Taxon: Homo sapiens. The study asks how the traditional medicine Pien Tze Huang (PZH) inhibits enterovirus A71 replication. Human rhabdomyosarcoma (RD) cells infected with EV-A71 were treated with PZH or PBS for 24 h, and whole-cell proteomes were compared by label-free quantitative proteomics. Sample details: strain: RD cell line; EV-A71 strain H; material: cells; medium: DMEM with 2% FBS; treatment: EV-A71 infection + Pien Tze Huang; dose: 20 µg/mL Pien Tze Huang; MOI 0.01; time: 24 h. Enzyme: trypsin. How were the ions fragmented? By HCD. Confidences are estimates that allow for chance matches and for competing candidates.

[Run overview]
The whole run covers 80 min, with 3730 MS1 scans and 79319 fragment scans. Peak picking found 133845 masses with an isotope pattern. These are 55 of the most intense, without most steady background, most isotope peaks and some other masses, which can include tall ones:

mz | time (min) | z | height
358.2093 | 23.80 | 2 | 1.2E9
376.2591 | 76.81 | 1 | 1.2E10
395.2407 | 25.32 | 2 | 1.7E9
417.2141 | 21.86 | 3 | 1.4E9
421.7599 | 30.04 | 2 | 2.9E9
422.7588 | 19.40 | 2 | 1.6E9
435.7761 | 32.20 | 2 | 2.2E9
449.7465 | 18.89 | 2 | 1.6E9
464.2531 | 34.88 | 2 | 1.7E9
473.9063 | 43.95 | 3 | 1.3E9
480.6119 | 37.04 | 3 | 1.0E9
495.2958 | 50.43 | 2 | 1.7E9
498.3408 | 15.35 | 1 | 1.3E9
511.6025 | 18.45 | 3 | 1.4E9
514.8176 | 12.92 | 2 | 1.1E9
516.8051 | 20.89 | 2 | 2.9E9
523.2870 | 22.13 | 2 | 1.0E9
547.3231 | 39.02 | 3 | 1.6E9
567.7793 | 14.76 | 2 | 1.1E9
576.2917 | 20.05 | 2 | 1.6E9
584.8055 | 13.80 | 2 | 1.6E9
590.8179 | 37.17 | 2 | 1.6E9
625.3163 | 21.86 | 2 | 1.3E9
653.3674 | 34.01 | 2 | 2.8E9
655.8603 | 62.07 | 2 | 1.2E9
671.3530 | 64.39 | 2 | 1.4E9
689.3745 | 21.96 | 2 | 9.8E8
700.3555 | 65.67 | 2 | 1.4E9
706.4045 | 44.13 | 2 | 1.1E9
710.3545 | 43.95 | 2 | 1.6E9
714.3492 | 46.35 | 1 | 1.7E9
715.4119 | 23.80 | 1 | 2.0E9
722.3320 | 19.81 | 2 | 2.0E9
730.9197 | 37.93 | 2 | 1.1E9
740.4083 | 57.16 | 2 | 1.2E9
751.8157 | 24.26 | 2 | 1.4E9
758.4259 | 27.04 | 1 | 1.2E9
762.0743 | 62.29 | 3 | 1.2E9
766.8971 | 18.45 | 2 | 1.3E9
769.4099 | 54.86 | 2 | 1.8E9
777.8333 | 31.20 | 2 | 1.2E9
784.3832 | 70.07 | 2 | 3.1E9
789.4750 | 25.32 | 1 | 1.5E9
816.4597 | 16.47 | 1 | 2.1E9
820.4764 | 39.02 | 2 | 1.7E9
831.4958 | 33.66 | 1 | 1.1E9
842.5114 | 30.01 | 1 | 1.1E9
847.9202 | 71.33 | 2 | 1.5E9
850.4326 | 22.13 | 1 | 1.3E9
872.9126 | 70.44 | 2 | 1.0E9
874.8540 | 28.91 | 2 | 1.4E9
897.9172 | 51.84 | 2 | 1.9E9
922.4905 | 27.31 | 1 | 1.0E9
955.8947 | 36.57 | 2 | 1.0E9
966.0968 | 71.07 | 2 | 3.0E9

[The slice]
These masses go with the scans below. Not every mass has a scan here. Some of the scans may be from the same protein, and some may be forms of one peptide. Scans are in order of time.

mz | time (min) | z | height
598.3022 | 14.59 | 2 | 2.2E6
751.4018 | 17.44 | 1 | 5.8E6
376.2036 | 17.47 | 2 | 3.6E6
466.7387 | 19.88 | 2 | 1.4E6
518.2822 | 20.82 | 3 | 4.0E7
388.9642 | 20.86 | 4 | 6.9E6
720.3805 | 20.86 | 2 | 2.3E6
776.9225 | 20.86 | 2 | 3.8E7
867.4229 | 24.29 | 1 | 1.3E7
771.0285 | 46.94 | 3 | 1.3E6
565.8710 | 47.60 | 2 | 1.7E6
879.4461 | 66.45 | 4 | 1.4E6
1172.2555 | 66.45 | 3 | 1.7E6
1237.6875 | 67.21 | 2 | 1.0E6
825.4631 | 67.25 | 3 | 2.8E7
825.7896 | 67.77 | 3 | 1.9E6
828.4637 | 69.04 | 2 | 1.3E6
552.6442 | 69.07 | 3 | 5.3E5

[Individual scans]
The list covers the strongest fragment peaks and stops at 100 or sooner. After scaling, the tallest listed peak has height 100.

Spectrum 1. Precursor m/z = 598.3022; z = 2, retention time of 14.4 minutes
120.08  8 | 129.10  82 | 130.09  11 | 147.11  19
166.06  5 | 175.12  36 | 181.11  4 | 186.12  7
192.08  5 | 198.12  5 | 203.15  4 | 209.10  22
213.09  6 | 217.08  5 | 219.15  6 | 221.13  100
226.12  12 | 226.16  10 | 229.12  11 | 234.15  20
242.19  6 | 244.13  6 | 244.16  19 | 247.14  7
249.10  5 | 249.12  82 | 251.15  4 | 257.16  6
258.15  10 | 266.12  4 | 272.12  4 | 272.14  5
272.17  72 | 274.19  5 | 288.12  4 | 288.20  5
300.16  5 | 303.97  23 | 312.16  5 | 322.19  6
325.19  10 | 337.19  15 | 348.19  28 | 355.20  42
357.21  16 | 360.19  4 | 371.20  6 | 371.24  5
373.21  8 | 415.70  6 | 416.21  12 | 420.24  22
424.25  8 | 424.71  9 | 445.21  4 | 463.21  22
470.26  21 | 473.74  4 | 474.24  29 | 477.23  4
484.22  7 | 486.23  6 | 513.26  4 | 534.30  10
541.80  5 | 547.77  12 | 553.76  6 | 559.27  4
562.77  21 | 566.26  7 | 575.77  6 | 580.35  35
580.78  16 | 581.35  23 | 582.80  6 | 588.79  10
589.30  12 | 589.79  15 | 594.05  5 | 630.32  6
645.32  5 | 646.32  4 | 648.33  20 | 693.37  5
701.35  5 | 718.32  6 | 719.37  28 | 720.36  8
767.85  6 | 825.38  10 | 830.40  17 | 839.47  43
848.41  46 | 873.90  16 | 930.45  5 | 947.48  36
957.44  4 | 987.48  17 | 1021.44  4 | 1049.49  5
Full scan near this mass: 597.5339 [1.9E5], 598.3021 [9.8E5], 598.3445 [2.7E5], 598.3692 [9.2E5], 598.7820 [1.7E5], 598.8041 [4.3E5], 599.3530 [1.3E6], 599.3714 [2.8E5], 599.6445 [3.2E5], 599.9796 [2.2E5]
Fragment assignments: {"147.11": "y1+ +K", "234.15": "y2+ +S", "463.21": "y4+ +N[Deamidated]N", "648.33": "y6+ +GK", "719.37": "y7+ +A", "360.19": "y7++", "947.48": "y9+ +VE", "474.24": "y9++", "547.77": "y10++ +F", "249.12": "b2+ +TF", "348.19": "b3+ +V", "477.23": "b4+ +E", "848.41": "b8+", "424.71": "b8++", "1049.49": "b10+ +NS", "129.10": "y1-H2O+", "130.09": "y1-NH3+", "630.32": "y6-H2O+", "701.35": "y7-H2O+", "930.45": "y9-NH3+", "830.40": "b8-H2O+", "415.70": "b8-H2O++", "221.13": "a2+", "589.30": "precursor-H2O++", "589.79": "precursor-NH3++", "257.16": "internal-AGK", "300.16": "internal-VEA", "120.08": "Imm-F"}
Candidate sequences:
* TFVEAGKN[Deamidated]NSK: 75%
* TFVEAGKNN[Deamidated]SK: 20%
These differ only in where the modification sits.

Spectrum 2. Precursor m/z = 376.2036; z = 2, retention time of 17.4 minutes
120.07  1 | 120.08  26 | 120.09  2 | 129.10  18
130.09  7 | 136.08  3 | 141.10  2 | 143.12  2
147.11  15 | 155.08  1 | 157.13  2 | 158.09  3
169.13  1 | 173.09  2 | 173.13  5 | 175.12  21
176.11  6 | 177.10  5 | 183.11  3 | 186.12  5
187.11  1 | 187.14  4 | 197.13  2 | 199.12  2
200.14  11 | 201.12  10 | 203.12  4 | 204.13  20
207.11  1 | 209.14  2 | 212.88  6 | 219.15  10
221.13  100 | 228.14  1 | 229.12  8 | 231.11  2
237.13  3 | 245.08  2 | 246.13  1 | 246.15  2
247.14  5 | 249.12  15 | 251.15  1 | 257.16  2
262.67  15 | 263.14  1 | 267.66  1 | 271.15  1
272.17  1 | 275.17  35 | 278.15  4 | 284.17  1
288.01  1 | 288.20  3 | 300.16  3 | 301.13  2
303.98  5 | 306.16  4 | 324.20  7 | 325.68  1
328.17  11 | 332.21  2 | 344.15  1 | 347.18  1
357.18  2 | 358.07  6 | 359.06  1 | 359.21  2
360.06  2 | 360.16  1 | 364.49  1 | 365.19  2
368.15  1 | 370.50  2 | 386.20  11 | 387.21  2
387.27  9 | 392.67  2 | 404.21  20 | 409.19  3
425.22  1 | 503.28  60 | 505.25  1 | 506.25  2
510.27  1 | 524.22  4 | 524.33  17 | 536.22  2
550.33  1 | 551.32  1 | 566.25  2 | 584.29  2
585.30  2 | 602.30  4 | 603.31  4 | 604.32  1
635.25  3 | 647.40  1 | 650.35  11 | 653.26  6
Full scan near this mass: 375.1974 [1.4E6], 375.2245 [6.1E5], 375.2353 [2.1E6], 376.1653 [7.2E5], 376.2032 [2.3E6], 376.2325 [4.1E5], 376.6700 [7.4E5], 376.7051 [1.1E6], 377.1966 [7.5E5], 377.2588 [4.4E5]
Fragment assignments: {"147.11": "y1+ +K", "204.13": "y2+ +G", "275.17": "y3+ +A", "404.21": "y4+ +E", "503.28": "y5+ +V", "650.35": "y6+ +F", "325.68": "y6++", "249.12": "b2+ +TF", "129.10": "y1-H2O+", "130.09": "y1-NH3+", "186.12": "y2-H2O+", "187.11": "y2-NH3+", "257.16": "y3-H2O+", "386.20": "y4-H2O+", "231.11": "b2-H2O+", "221.13": "a2+", "201.12": "internal-VE-CO", "219.15": "internal-FV-CO", "229.12": "internal-VE", "247.14": "internal-FV", "300.16": "internal-VEA", "357.18": "internal-VEAG", "120.08": "Imm-F"}
Candidate sequences:
* TFVEAGK: 99%

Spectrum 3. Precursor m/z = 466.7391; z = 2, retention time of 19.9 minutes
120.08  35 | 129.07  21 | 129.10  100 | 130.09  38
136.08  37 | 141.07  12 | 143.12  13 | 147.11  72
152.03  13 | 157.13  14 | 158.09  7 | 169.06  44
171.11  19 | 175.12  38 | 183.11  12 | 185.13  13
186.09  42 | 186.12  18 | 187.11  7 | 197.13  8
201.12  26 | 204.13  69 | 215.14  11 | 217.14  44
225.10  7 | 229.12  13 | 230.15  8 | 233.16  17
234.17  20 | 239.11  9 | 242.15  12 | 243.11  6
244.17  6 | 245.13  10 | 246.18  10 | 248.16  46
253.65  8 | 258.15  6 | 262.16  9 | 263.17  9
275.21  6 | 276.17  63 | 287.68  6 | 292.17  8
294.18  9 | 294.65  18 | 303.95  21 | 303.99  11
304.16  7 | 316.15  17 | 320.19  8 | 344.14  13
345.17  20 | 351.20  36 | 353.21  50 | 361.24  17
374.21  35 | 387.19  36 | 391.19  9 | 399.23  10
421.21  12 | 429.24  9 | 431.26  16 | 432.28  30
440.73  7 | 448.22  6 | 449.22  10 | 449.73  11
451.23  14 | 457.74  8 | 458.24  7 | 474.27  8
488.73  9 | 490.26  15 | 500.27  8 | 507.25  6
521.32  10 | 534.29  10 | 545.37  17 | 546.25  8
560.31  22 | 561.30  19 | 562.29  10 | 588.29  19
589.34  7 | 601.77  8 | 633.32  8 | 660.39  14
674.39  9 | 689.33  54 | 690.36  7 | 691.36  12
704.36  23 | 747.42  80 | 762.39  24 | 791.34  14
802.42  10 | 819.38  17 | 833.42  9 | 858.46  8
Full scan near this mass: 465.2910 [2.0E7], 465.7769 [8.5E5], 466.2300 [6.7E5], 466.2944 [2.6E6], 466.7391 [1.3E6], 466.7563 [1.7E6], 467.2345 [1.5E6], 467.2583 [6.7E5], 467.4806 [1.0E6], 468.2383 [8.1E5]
Fragment assignments: {"175.12": "y1+ +R", "276.17": "y2+ +T", "391.19": "y3+ +N[Deamidated]", "490.26": "y4+ +V", "589.34": "y5+ +V", "704.36": "y6+ +D", "819.38": "y7+ +D", "229.12": "b2+ +ID", "344.14": "b3+ +D", "158.09": "y1-NH3+", "201.12": "a2+", "316.15": "a3+"}
Candidate sequences:
* IDDVVN[Deamidated]TR: 90%

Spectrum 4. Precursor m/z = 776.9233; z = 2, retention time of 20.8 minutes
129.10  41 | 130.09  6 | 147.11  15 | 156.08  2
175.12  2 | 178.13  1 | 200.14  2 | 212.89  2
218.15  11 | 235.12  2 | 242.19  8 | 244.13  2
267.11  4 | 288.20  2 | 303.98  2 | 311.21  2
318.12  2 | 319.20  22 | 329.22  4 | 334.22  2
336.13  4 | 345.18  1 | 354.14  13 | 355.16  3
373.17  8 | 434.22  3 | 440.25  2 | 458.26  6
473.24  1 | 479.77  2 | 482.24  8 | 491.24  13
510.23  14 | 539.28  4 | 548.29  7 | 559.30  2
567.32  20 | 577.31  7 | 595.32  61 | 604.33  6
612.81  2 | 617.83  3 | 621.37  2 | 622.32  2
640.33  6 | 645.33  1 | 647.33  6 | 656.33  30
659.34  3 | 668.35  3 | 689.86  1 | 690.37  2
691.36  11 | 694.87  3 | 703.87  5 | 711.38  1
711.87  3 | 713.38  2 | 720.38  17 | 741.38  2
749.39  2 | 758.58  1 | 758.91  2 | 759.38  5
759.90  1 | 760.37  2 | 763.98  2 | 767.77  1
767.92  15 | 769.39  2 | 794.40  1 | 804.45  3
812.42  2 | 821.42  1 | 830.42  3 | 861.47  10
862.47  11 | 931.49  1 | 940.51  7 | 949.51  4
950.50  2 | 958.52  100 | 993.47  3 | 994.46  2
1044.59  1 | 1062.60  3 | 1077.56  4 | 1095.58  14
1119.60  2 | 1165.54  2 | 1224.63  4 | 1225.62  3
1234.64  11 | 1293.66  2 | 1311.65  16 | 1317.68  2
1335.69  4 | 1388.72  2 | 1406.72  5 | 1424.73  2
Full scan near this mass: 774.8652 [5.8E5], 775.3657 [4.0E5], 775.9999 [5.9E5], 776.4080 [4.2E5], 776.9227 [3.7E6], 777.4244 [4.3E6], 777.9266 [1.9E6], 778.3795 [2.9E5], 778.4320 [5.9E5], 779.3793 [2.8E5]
Fragment assignments: {"147.11": "y1+ +K", "218.15": "y2+ +A", "319.20": "y3+ +T", "434.22": "y4+ +D", "491.24": "y5+ +G", "604.33": "y6+ +I", "691.36": "y7+ +S", "804.45": "y8+ +L", "861.47": "y9+ +G", "958.52": "y10+ +P", "479.77": "y10++", "1095.58": "y11+ +H", "548.29": "y11++", "1224.63": "y12+ +E", "612.81": "y12++", "1311.65": "y13+ +S", "656.33": "y13++", "720.38": "y14++ +K", "242.19": "b2+ +IK", "329.22": "b3+ +S", "458.26": "b4+ +E", "595.32": "b5+ +H", "749.39": "b7+ +PG", "862.47": "b8+ +L", "949.51": "b9+ +S", "1062.60": "b10+ +I", "1234.64": "b12+ +GD", "617.83": "b12++", "1335.69": "b13+ +T", "668.35": "b13++", "1406.72": "b14+ +A", "703.87": "b14++", "129.10": "y1-H2O+", "130.09": "y1-NH3+", "200.14": "y2-H2O+", "473.24": "y5-H2O+", "940.51": "y10-H2O+", "1077.56": "y11-H2O+", "539.28": "y11-H2O++", "647.33": "y13-H2O++", "711.38": "y14-H2O++", "711.87": "y14-NH3++", "311.21": "b3-H2O+", "440.25": "b4-H2O+", "577.31": "b5-H2O+", "931.49": "b9-H2O+", "1044.59": "b10-H2O+", "1317.68": "b13-H2O+", "659.34": "b13-H2O++", "1388.72": "b14-H2O+", "694.87": "b14-H2O++", "567.32": "a5+", "767.92": "precursor-H2O++", "235.12": "internal-HP", "267.11": "internal-EH", "336.13": "internal-SEH-H2O", "354.14": "internal-SEH", "373.17": "internal-SIGD", "482.24": "internal-KSEH"}
Candidate sequences:
* IKSEHPGLSIGDTAK: 99%

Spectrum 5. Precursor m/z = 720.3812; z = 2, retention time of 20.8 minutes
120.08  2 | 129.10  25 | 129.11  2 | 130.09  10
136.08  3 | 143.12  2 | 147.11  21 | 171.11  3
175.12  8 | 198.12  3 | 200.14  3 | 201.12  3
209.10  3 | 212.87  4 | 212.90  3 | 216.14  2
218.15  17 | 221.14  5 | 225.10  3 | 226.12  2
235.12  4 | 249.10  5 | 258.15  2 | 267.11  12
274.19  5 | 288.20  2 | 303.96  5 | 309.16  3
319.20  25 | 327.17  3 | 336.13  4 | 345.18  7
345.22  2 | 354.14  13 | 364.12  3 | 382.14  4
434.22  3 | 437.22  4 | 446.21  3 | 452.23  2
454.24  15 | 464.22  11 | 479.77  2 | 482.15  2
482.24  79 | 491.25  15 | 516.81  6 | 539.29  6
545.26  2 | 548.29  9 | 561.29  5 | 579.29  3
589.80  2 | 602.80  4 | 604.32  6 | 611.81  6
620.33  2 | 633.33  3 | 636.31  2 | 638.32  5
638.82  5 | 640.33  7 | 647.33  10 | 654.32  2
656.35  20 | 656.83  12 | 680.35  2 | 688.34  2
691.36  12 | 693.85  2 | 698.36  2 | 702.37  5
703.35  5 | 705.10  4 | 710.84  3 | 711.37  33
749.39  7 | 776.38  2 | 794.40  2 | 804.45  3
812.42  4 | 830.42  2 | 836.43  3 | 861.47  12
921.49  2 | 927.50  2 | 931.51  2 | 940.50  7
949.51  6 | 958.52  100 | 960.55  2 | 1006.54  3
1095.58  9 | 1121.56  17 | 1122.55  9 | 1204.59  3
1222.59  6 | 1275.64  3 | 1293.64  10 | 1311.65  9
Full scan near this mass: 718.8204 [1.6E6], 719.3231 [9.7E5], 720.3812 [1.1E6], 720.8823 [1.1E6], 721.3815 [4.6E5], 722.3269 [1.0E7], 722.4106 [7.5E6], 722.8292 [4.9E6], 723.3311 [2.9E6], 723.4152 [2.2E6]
Compared with scan 4, this peptide measures about 113.08 Da lighter. The two peak together, so the shorter may have broken off the longer in the ion source. The peaks in common include scan 4's y7+, y8+, y9+, y10+, y10++, y11+, y11++ and y13+. Moved by the same mass: that scan's b3+ to 216.14 (b2+ here), b4+ to 345.18 (b3+ here), b5+ to 482.24 (b4+ here), b7+ to 636.31 (b6+ here), b8+ to 749.39 (b7+ here).
Fragment assignments: {"147.11": "y1+ +K", "218.15": "y2+ +A", "319.20": "y3+ +T", "434.22": "y4+ +D", "491.25": "y5+ +G", "604.32": "y6+ +I", "691.36": "y7+ +S", "804.45": "y8+ +L", "861.47": "y9+ +G", "958.52": "y10+ +P", "479.77": "y10++", "1095.58": "y11+ +H", "548.29": "y11++", "1311.65": "y13+ +SE", "216.14": "b2+ +KS", "345.18": "b3+ +E", "482.24": "b4+ +H", "579.29": "b5+ +P", "636.31": "b6+ +G", "749.39": "b7+ +L", "836.43": "b8+ +S", "949.51": "b9+ +I", "1006.54": "b10+ +G", "1121.56": "b11+ +D", "561.29": "b11++", "1222.59": "b12+ +T", "611.81": "b12++", "1293.64": "b13+ +A", "647.33": "b13++", "129.10": "y1-H2O+", "130.09": "y1-NH3+", "200.14": "y2-H2O+", "201.12": "y2-NH3+", "940.50": "y10-H2O+", "539.29": "y11-H2O++", "198.12": "b2-H2O+", "327.17": "b3-H2O+", "464.22": "b4-H2O+", "931.51": "b9-H2O+", "1204.59": "b12-H2O+", "602.80": "b12-H2O++", "1275.64": "b13-H2O+", "638.32": "b13-H2O++", "454.24": "a4+", "711.37": "precursor-H2O++", "143.12": "internal-GL-CO", "171.11": "internal-GL", "235.12": "internal-HP", "249.10": "internal-EH-H2O", "258.15": "internal-GLS", "267.11": "internal-EH", "336.13": "internal-SEH-H2O", "354.14": "internal-SEH", "638.82": "b13-H2O++ M+1"}
Candidate sequences:
* KSEHPGLSIGDTAK: 99%

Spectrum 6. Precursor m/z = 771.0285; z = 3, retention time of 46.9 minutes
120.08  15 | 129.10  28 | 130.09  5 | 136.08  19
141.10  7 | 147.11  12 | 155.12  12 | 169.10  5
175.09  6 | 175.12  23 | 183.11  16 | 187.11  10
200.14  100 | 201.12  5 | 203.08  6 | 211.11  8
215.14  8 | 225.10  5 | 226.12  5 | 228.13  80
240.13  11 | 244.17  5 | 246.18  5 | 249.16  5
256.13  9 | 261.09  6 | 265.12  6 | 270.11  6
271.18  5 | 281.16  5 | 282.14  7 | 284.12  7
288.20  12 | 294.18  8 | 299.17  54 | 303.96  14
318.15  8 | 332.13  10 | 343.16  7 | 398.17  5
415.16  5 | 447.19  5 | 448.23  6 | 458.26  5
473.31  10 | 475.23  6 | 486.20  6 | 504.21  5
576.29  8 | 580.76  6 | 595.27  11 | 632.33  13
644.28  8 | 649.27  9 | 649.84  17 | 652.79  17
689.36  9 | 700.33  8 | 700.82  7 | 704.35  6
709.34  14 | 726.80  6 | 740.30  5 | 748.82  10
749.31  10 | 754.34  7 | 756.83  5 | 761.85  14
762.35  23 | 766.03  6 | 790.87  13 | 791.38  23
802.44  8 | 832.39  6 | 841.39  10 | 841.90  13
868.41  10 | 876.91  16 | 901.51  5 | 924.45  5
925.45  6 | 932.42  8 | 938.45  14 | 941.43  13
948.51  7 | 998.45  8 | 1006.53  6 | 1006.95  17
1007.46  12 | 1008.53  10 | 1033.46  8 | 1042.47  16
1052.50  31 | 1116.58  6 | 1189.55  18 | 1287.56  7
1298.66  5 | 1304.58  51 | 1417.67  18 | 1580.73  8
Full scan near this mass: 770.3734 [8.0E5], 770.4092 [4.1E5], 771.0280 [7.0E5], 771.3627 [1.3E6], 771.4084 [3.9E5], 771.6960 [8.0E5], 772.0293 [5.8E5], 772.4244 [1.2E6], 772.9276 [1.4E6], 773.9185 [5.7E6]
Fragment assignments: {"175.12": "y1+ +R", "288.20": "y2+ +L", "448.23": "y3+ +C[Carbamidomethyl]", "704.35": "y5+ +QQ", "791.38": "y6+ +S", "938.45": "y7+ +F", "1052.50": "y8+ +N", "1189.55": "y9+ +H", "595.27": "y9++", "1304.58": "y10+ +N[Deamidated]", "652.79": "y10++", "1417.67": "y11+ +I", "709.34": "y11++", "1580.73": "y12+ +Y", "790.87": "y12++", "841.39": "y13++ +T", "876.91": "y14++ +A", "941.43": "y15++ +E", "1006.95": "y16++ +M", "1042.47": "y17++ +A", "228.13": "b2+ +NL", "299.17": "b3+ +A", "932.42": "b16++", "1287.56": "y10-NH3+", "644.28": "y10-NH3++", "700.33": "y11-H2O++", "700.82": "y11-NH3++", "832.39": "y13-H2O++", "1033.46": "y17-H2O++", "211.11": "b2-NH3+", "281.16": "b3-H2O+", "282.14": "b3-NH3+", "200.14": "a2+", "271.18": "a3+", "175.09": "internal-AM-CO", "203.08": "internal-AM", "261.09": "internal-ME", "265.12": "internal-TY", "332.13": "internal-AME", "120.08": "Imm-F", "136.08": "Imm-Y", "841.90": "y13++ M+1"}
Candidate sequences:
* NLAMEATYIN[Deamidated]HNFSQQC[Carbamidomethyl]LR: 99%

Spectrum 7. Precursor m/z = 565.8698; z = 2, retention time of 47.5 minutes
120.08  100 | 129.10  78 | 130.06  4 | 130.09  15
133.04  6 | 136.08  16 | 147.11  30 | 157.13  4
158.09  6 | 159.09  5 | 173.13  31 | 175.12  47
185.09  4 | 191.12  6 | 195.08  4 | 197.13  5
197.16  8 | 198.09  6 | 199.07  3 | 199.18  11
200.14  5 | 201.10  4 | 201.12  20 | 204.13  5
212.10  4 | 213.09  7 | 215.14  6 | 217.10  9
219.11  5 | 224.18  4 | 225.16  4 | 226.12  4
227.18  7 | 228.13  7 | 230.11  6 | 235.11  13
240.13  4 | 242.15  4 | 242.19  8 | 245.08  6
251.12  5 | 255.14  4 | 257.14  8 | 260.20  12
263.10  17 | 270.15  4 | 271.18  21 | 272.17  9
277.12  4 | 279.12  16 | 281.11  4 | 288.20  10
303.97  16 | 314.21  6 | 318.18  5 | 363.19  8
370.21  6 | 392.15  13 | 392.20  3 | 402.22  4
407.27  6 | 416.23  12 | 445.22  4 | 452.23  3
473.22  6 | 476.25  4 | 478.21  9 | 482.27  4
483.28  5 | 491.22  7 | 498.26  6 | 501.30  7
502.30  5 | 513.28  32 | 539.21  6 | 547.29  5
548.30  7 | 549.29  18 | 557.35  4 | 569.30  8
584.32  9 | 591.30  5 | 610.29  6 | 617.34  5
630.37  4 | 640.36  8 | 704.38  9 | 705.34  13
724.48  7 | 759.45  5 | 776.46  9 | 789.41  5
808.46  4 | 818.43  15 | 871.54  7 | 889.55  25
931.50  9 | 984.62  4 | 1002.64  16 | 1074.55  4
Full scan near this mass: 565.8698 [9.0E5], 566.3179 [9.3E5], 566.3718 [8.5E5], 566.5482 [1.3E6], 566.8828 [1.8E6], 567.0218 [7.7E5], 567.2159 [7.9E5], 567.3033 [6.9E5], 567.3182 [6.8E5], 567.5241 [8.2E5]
Fragment assignments: {"147.11": "y1+ +K", "260.20": "y2+ +L", "407.27": "y3+ +F", "776.46": "y6+ +QQL", "889.55": "y7+ +L", "1002.64": "y8+ +L", "242.19": "b2+ +KL", "871.54": "b7+", "984.62": "b8+ +L", "129.10": "y1-H2O+", "130.09": "y1-NH3+", "759.45": "y6-NH3+", "224.18": "b2-H2O+", "225.16": "b2-NH3+", "557.35": "precursor-NH3++", "370.21": "internal-LQQ", "502.30": "internal-QLFL", "120.08": "Imm-F"}
Candidate sequences:
* KLLQQLFLK: 99%

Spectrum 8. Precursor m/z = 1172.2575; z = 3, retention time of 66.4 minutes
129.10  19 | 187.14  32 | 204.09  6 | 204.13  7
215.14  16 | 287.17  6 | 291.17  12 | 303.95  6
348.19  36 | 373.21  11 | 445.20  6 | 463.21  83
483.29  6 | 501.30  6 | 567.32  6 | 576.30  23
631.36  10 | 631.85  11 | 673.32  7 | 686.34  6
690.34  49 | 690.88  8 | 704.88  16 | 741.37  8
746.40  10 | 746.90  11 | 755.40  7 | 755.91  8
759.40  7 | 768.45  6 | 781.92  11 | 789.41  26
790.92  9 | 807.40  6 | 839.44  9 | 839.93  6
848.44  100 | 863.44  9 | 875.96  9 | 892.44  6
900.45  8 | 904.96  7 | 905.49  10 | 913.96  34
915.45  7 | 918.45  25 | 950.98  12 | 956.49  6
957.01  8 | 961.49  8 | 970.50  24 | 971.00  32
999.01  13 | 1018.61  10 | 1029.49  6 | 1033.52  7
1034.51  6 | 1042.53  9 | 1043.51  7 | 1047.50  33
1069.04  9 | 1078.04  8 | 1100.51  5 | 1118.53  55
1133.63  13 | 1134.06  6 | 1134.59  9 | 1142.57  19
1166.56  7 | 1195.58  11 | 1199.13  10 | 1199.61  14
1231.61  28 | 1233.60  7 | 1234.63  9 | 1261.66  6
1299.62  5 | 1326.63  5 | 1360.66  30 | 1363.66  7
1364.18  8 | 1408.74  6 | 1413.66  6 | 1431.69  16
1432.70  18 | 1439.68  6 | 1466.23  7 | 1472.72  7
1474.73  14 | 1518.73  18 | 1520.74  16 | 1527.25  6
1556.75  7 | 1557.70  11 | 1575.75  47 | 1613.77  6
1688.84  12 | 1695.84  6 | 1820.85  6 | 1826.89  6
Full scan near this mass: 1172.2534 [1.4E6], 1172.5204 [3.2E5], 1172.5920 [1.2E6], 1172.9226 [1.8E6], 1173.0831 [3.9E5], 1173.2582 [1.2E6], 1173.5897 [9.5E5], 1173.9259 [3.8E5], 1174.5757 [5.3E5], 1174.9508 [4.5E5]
Fragment assignments: {"204.13": "y2+ +GK", "291.17": "y3+ +S", "348.19": "y4+ +G", "463.21": "y5+ +N[Deamidated]", "576.30": "y6+ +L", "690.34": "y7+ +N", "789.41": "y8+ +V", "918.45": "y9+ +E", "1047.50": "y10+ +E", "1118.53": "y11+ +A", "1231.61": "y12+ +L", "1360.66": "y13+ +E", "1431.69": "y14+ +A", "1518.73": "y15+ +S", "1575.75": "y16+ +G", "1688.84": "y17+ +L", "215.14": "b2+ +TI", "373.21": "b4+ +GT", "501.30": "b5+ +K", "768.45": "b8+ +PVA", "1018.61": "b10+ +HI", "1133.63": "b11+ +D", "567.32": "b11++", "631.36": "b12++ +Q", "1408.74": "b13+ +F", "704.88": "b13++", "755.40": "b14++ +T", "790.92": "b15++ +A", "848.44": "b16++ +D", "1826.89": "b17+ +M", "913.96": "b17++", "970.50": "b18++ +L", "999.01": "b19++ +G", "1042.53": "b20++ +S", "1078.04": "b21++ +A", "1142.57": "b22++ +E", "1199.13": "b23++ +L", "1234.63": "b24++ +A", "1363.66": "b26++ +EE", "129.10": "y1-H2O+", "445.20": "y5-H2O+", "673.32": "y7-NH3+", "900.45": "y9-H2O+", "1029.49": "y10-H2O+", "1100.51": "y11-H2O+", "1413.66": "y14-H2O+", "1613.77": "y31-NH3++", "483.29": "b5-H2O+", "746.40": "b14-H2O++", "746.90": "b14-NH3++", "781.92": "b15-H2O++", "839.44": "b16-H2O++", "839.93": "b16-NH3++", "904.96": "b17-H2O++", "961.49": "b18-H2O++", "1033.52": "b20-H2O++", "1069.04": "b21-H2O++", "1134.06": "b22-NH3++", "187.14": "a2+", "1166.56": "precursor-NH3+++", "287.17": "internal-GTK", "631.85": "b12++ M+1", "971.00": "b18++ M+1", "1432.70": "y14+ M+1"}
Candidate sequences:
* TIGTKPVAHIDQFTADMLGSAELAEEVNLN[Deamidated]GSGK: 99%

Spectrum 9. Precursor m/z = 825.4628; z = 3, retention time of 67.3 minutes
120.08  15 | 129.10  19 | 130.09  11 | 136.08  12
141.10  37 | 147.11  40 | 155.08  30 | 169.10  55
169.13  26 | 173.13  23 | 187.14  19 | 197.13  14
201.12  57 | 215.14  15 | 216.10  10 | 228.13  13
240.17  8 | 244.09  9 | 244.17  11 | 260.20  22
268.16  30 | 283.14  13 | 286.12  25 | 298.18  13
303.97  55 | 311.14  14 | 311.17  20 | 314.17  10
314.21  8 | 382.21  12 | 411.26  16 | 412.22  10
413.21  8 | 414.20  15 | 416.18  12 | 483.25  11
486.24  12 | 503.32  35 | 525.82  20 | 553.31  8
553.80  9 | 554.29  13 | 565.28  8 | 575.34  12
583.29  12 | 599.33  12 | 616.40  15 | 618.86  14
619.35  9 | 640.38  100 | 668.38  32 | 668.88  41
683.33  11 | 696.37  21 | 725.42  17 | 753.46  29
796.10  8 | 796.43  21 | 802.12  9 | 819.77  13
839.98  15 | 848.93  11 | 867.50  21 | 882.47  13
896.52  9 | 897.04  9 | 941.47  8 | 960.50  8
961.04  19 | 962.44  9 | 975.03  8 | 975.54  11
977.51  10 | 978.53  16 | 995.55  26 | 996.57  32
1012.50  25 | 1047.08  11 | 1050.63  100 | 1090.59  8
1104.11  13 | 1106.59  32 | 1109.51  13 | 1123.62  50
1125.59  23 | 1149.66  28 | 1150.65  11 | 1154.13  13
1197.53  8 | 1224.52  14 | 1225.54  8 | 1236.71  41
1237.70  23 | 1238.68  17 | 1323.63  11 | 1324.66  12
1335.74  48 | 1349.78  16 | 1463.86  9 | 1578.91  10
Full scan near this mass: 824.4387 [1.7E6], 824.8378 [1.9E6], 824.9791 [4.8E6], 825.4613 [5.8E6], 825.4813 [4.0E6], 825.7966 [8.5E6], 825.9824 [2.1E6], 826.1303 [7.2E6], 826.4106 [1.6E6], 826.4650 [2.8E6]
Fragment assignments: {"147.11": "y1+ +K", "260.20": "y2+ +I", "503.32": "y5+ +GSV", "616.40": "y6+ +I", "753.46": "y7+ +H", "867.50": "y8+ +N", "995.55": "y9+ +Q", "1123.62": "y10+ +Q", "1236.71": "y11+ +I", "618.86": "y11++", "1349.78": "y12+ +L", "839.98": "y15++ +TDL", "896.52": "y16++ +L", "961.04": "y17++ +E", "996.57": "y18++ +A", "1047.08": "y19++ +T", "1104.11": "y20++ +N", "169.10": "b2+ +AP", "268.16": "b3+ +V", "382.21": "b4+ +N", "483.25": "b5+ +T", "554.29": "b6+ +A", "683.33": "b7+ +E", "796.43": "b8+ +L", "1012.50": "b10+ +TD", "1125.59": "b11+ +L", "1238.68": "b12+ +L", "129.10": "y1-H2O+", "130.09": "y1-NH3+", "215.14": "y4-NH3++", "978.53": "y9-NH3+", "1106.59": "y10-NH3+", "553.31": "y10-H2O++", "553.80": "y10-NH3++", "977.51": "b18-H2O++", "141.10": "a2+", "240.17": "a3+", "819.77": "precursor-NH3+++", "311.17": "internal-PVN", "314.17": "internal-AEL", "412.22": "internal-PVNT", "416.18": "internal-NTAE"}
Candidate sequences:
* APVNTAELTDLLIQQNHIGSVIK: 99%

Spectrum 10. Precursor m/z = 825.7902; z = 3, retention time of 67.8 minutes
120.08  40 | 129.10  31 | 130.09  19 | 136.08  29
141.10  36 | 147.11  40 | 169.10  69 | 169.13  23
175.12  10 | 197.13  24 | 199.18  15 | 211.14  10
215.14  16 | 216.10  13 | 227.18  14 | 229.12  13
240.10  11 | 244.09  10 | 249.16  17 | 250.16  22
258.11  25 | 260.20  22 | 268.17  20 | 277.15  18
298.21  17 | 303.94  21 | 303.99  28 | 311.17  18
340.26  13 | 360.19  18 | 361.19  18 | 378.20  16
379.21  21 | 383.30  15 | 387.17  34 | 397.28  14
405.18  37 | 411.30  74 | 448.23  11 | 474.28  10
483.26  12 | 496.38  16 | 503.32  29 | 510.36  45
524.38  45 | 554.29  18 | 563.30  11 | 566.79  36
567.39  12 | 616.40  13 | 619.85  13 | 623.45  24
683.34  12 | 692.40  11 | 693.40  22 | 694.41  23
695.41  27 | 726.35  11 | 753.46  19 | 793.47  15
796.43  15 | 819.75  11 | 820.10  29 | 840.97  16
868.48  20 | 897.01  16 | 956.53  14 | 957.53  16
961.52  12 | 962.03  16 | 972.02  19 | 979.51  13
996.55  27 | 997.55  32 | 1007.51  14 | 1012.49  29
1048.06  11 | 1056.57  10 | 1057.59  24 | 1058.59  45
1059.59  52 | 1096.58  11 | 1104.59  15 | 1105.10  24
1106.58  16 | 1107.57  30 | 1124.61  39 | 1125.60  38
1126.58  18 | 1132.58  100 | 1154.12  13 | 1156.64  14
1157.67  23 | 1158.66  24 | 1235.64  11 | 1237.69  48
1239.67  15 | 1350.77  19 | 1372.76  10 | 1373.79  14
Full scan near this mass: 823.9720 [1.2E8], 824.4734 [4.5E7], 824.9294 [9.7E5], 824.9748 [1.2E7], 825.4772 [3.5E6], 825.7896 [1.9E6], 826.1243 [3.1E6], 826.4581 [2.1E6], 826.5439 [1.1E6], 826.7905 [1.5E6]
Compared with scan 9, this peptide measures about 0.98 Da heavier. The peaks in common include that scan's b8+, b10+, b11+, y1+, y2+, y5+, y6+ and y7+. Shifted by that mass: that scan's y8+ to 868.48, y9+ to 996.55, y10+ to 1124.61, y11+ to 1237.69, y12+ to 1350.77.
Fragment assignments: {"147.11": "y1+ +K", "260.20": "y2+ +I", "503.32": "y5+ +GSV", "616.40": "y6+ +I", "753.46": "y7+ +H", "868.48": "y8+ +N[Deamidated]", "996.55": "y9+ +Q", "1124.61": "y10+ +Q", "1237.69": "y11+ +I", "1350.77": "y12+ +L", "897.01": "y16++", "961.52": "y17++ +E", "1104.59": "y20++ +NTA", "1154.12": "y21++ +V", "169.10": "b2+ +AP", "268.17": "b3+ +V", "483.26": "b5+ +NT", "554.29": "b6+ +A", "683.34": "b7+ +E", "796.43": "b8+ +L", "1012.49": "b10+ +TD", "1125.60": "b11+ +L", "129.10": "y1-H2O+", "130.09": "y1-NH3+", "215.14": "y4-NH3++", "979.51": "y9-NH3+", "1106.58": "y10-H2O+", "1107.57": "b11-H2O+", "141.10": "a2+", "820.10": "precursor-NH3+++", "311.17": "internal-PVN", "340.26": "internal-LLI"}
Candidate sequences:
* APVNTAELTDLLIQQN[Deamidated]HIGSVIK: 98%

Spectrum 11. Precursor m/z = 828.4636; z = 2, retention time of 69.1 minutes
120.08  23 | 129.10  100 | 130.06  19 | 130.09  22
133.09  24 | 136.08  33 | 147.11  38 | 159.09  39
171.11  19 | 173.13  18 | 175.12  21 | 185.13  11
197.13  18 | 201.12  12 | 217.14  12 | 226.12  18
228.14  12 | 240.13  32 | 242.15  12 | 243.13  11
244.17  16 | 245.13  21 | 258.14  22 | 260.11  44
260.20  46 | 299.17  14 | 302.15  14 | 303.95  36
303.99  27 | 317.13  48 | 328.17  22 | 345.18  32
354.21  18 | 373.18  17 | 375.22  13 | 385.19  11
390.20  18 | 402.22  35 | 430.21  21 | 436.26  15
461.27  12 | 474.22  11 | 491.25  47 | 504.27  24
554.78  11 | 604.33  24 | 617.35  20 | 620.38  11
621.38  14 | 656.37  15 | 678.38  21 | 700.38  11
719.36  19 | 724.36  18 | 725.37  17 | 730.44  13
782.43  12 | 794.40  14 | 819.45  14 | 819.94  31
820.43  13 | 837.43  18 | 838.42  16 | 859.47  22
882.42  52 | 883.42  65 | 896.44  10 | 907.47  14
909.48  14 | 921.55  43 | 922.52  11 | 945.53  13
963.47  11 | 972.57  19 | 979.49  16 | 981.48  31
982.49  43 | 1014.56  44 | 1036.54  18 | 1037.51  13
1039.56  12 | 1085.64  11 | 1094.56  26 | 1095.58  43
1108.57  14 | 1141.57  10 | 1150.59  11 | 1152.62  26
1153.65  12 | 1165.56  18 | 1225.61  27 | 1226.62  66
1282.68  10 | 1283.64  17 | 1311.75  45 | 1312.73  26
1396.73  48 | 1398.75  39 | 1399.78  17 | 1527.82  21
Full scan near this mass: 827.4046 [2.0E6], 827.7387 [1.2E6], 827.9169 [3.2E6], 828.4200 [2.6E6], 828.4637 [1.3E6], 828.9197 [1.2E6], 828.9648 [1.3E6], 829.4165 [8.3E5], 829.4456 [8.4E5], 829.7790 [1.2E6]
Fragment assignments: {"147.11": "y1+ +K", "260.20": "y2+ +L", "375.22": "y3+ +D", "504.27": "y4+ +E", "617.35": "y5+ +I", "730.44": "y6+ +L", "859.47": "y7+ +E", "972.57": "y8+ +L", "1085.64": "y9+ +L", "1311.75": "y11+ +PE", "656.37": "y11++", "1398.75": "y12+ +S", "1527.82": "y13+ +E", "258.14": "b2+ +KE", "345.18": "b3+ +S", "1039.56": "b9+", "1396.73": "b12+ +IED", "129.10": "y1-H2O+", "130.09": "y1-NH3+", "240.13": "b2-H2O+", "819.45": "precursor-H2O++", "819.94": "precursor-NH3++"}
Candidate sequences:
* KESPELLELIEDLK: 99%
Likely co-fragmented peptide: GAMGIMLVYDITNEK/2 at m/z 827.92, with b3+ 260.11, b4+ 317.13, y3+ 390.20, b5+ 430.21, y4+ 491.25, y5+ 604.33, y7+ 882.42, y8+ 981.48, y10+ 1225.61

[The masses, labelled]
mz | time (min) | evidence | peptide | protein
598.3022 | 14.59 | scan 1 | TFVEAGKN[Deamidated]NSK (site uncertain) | BCCIP
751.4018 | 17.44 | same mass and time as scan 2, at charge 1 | TFVEAGK | BCCIP
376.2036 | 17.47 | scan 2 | TFVEAGK | BCCIP
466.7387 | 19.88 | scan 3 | IDDVVN[Deamidated]TR | CCT4
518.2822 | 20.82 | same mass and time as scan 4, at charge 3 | IKSEHPGLSIGDTAK | HMGB2
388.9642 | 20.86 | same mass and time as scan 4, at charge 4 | IKSEHPGLSIGDTAK | HMGB2
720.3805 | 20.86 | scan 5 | KSEHPGLSIGDTAK | HMGB2
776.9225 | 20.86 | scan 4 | IKSEHPGLSIGDTAK | HMGB2
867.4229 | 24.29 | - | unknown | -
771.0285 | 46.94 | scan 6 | NLAMEATYIN[Deamidated]HNFSQQC[Carbamidomethyl]LR | EIF3D
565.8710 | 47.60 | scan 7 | KLLQQLFLK | BCCIP
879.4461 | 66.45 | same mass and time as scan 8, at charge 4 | TIGTKPVAHIDQFTADMLGSAELAEEVNLN[Deamidated]GSGK | CCT4
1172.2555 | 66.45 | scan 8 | TIGTKPVAHIDQFTADMLGSAELAEEVNLN[Deamidated]GSGK | CCT4
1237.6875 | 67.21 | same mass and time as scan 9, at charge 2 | APVNTAELTDLLIQQNHIGSVIK | BCCIP
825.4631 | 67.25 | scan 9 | APVNTAELTDLLIQQNHIGSVIK | BCCIP
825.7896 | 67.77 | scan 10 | APVNTAELTDLLIQQN[Deamidated]HIGSVIK | BCCIP
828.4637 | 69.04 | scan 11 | KESPELLELIEDLK | UTP3
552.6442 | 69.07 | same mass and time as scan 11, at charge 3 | KESPELLELIEDLK | UTP3

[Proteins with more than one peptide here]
- Scans 1, 2, 7, 9 and 10: 4 peptides of BRCA2 and CDKN1A-interacting protein (BCCIP, Q9P287). These scans cover residues 76-107 and 225-235 of its 314 residues.
- Scans 3 and 8: 2 peptides of T-complex protein 1 subunit delta (CCT4, P50991). These scans cover residues 339-372 and 532-539 of its 539 residues.
- Scans 4 and 5: 2 peptides of High mobility group protein B2 (HMGB2, P26583). These scans cover residues 113-127 of its 209 residues.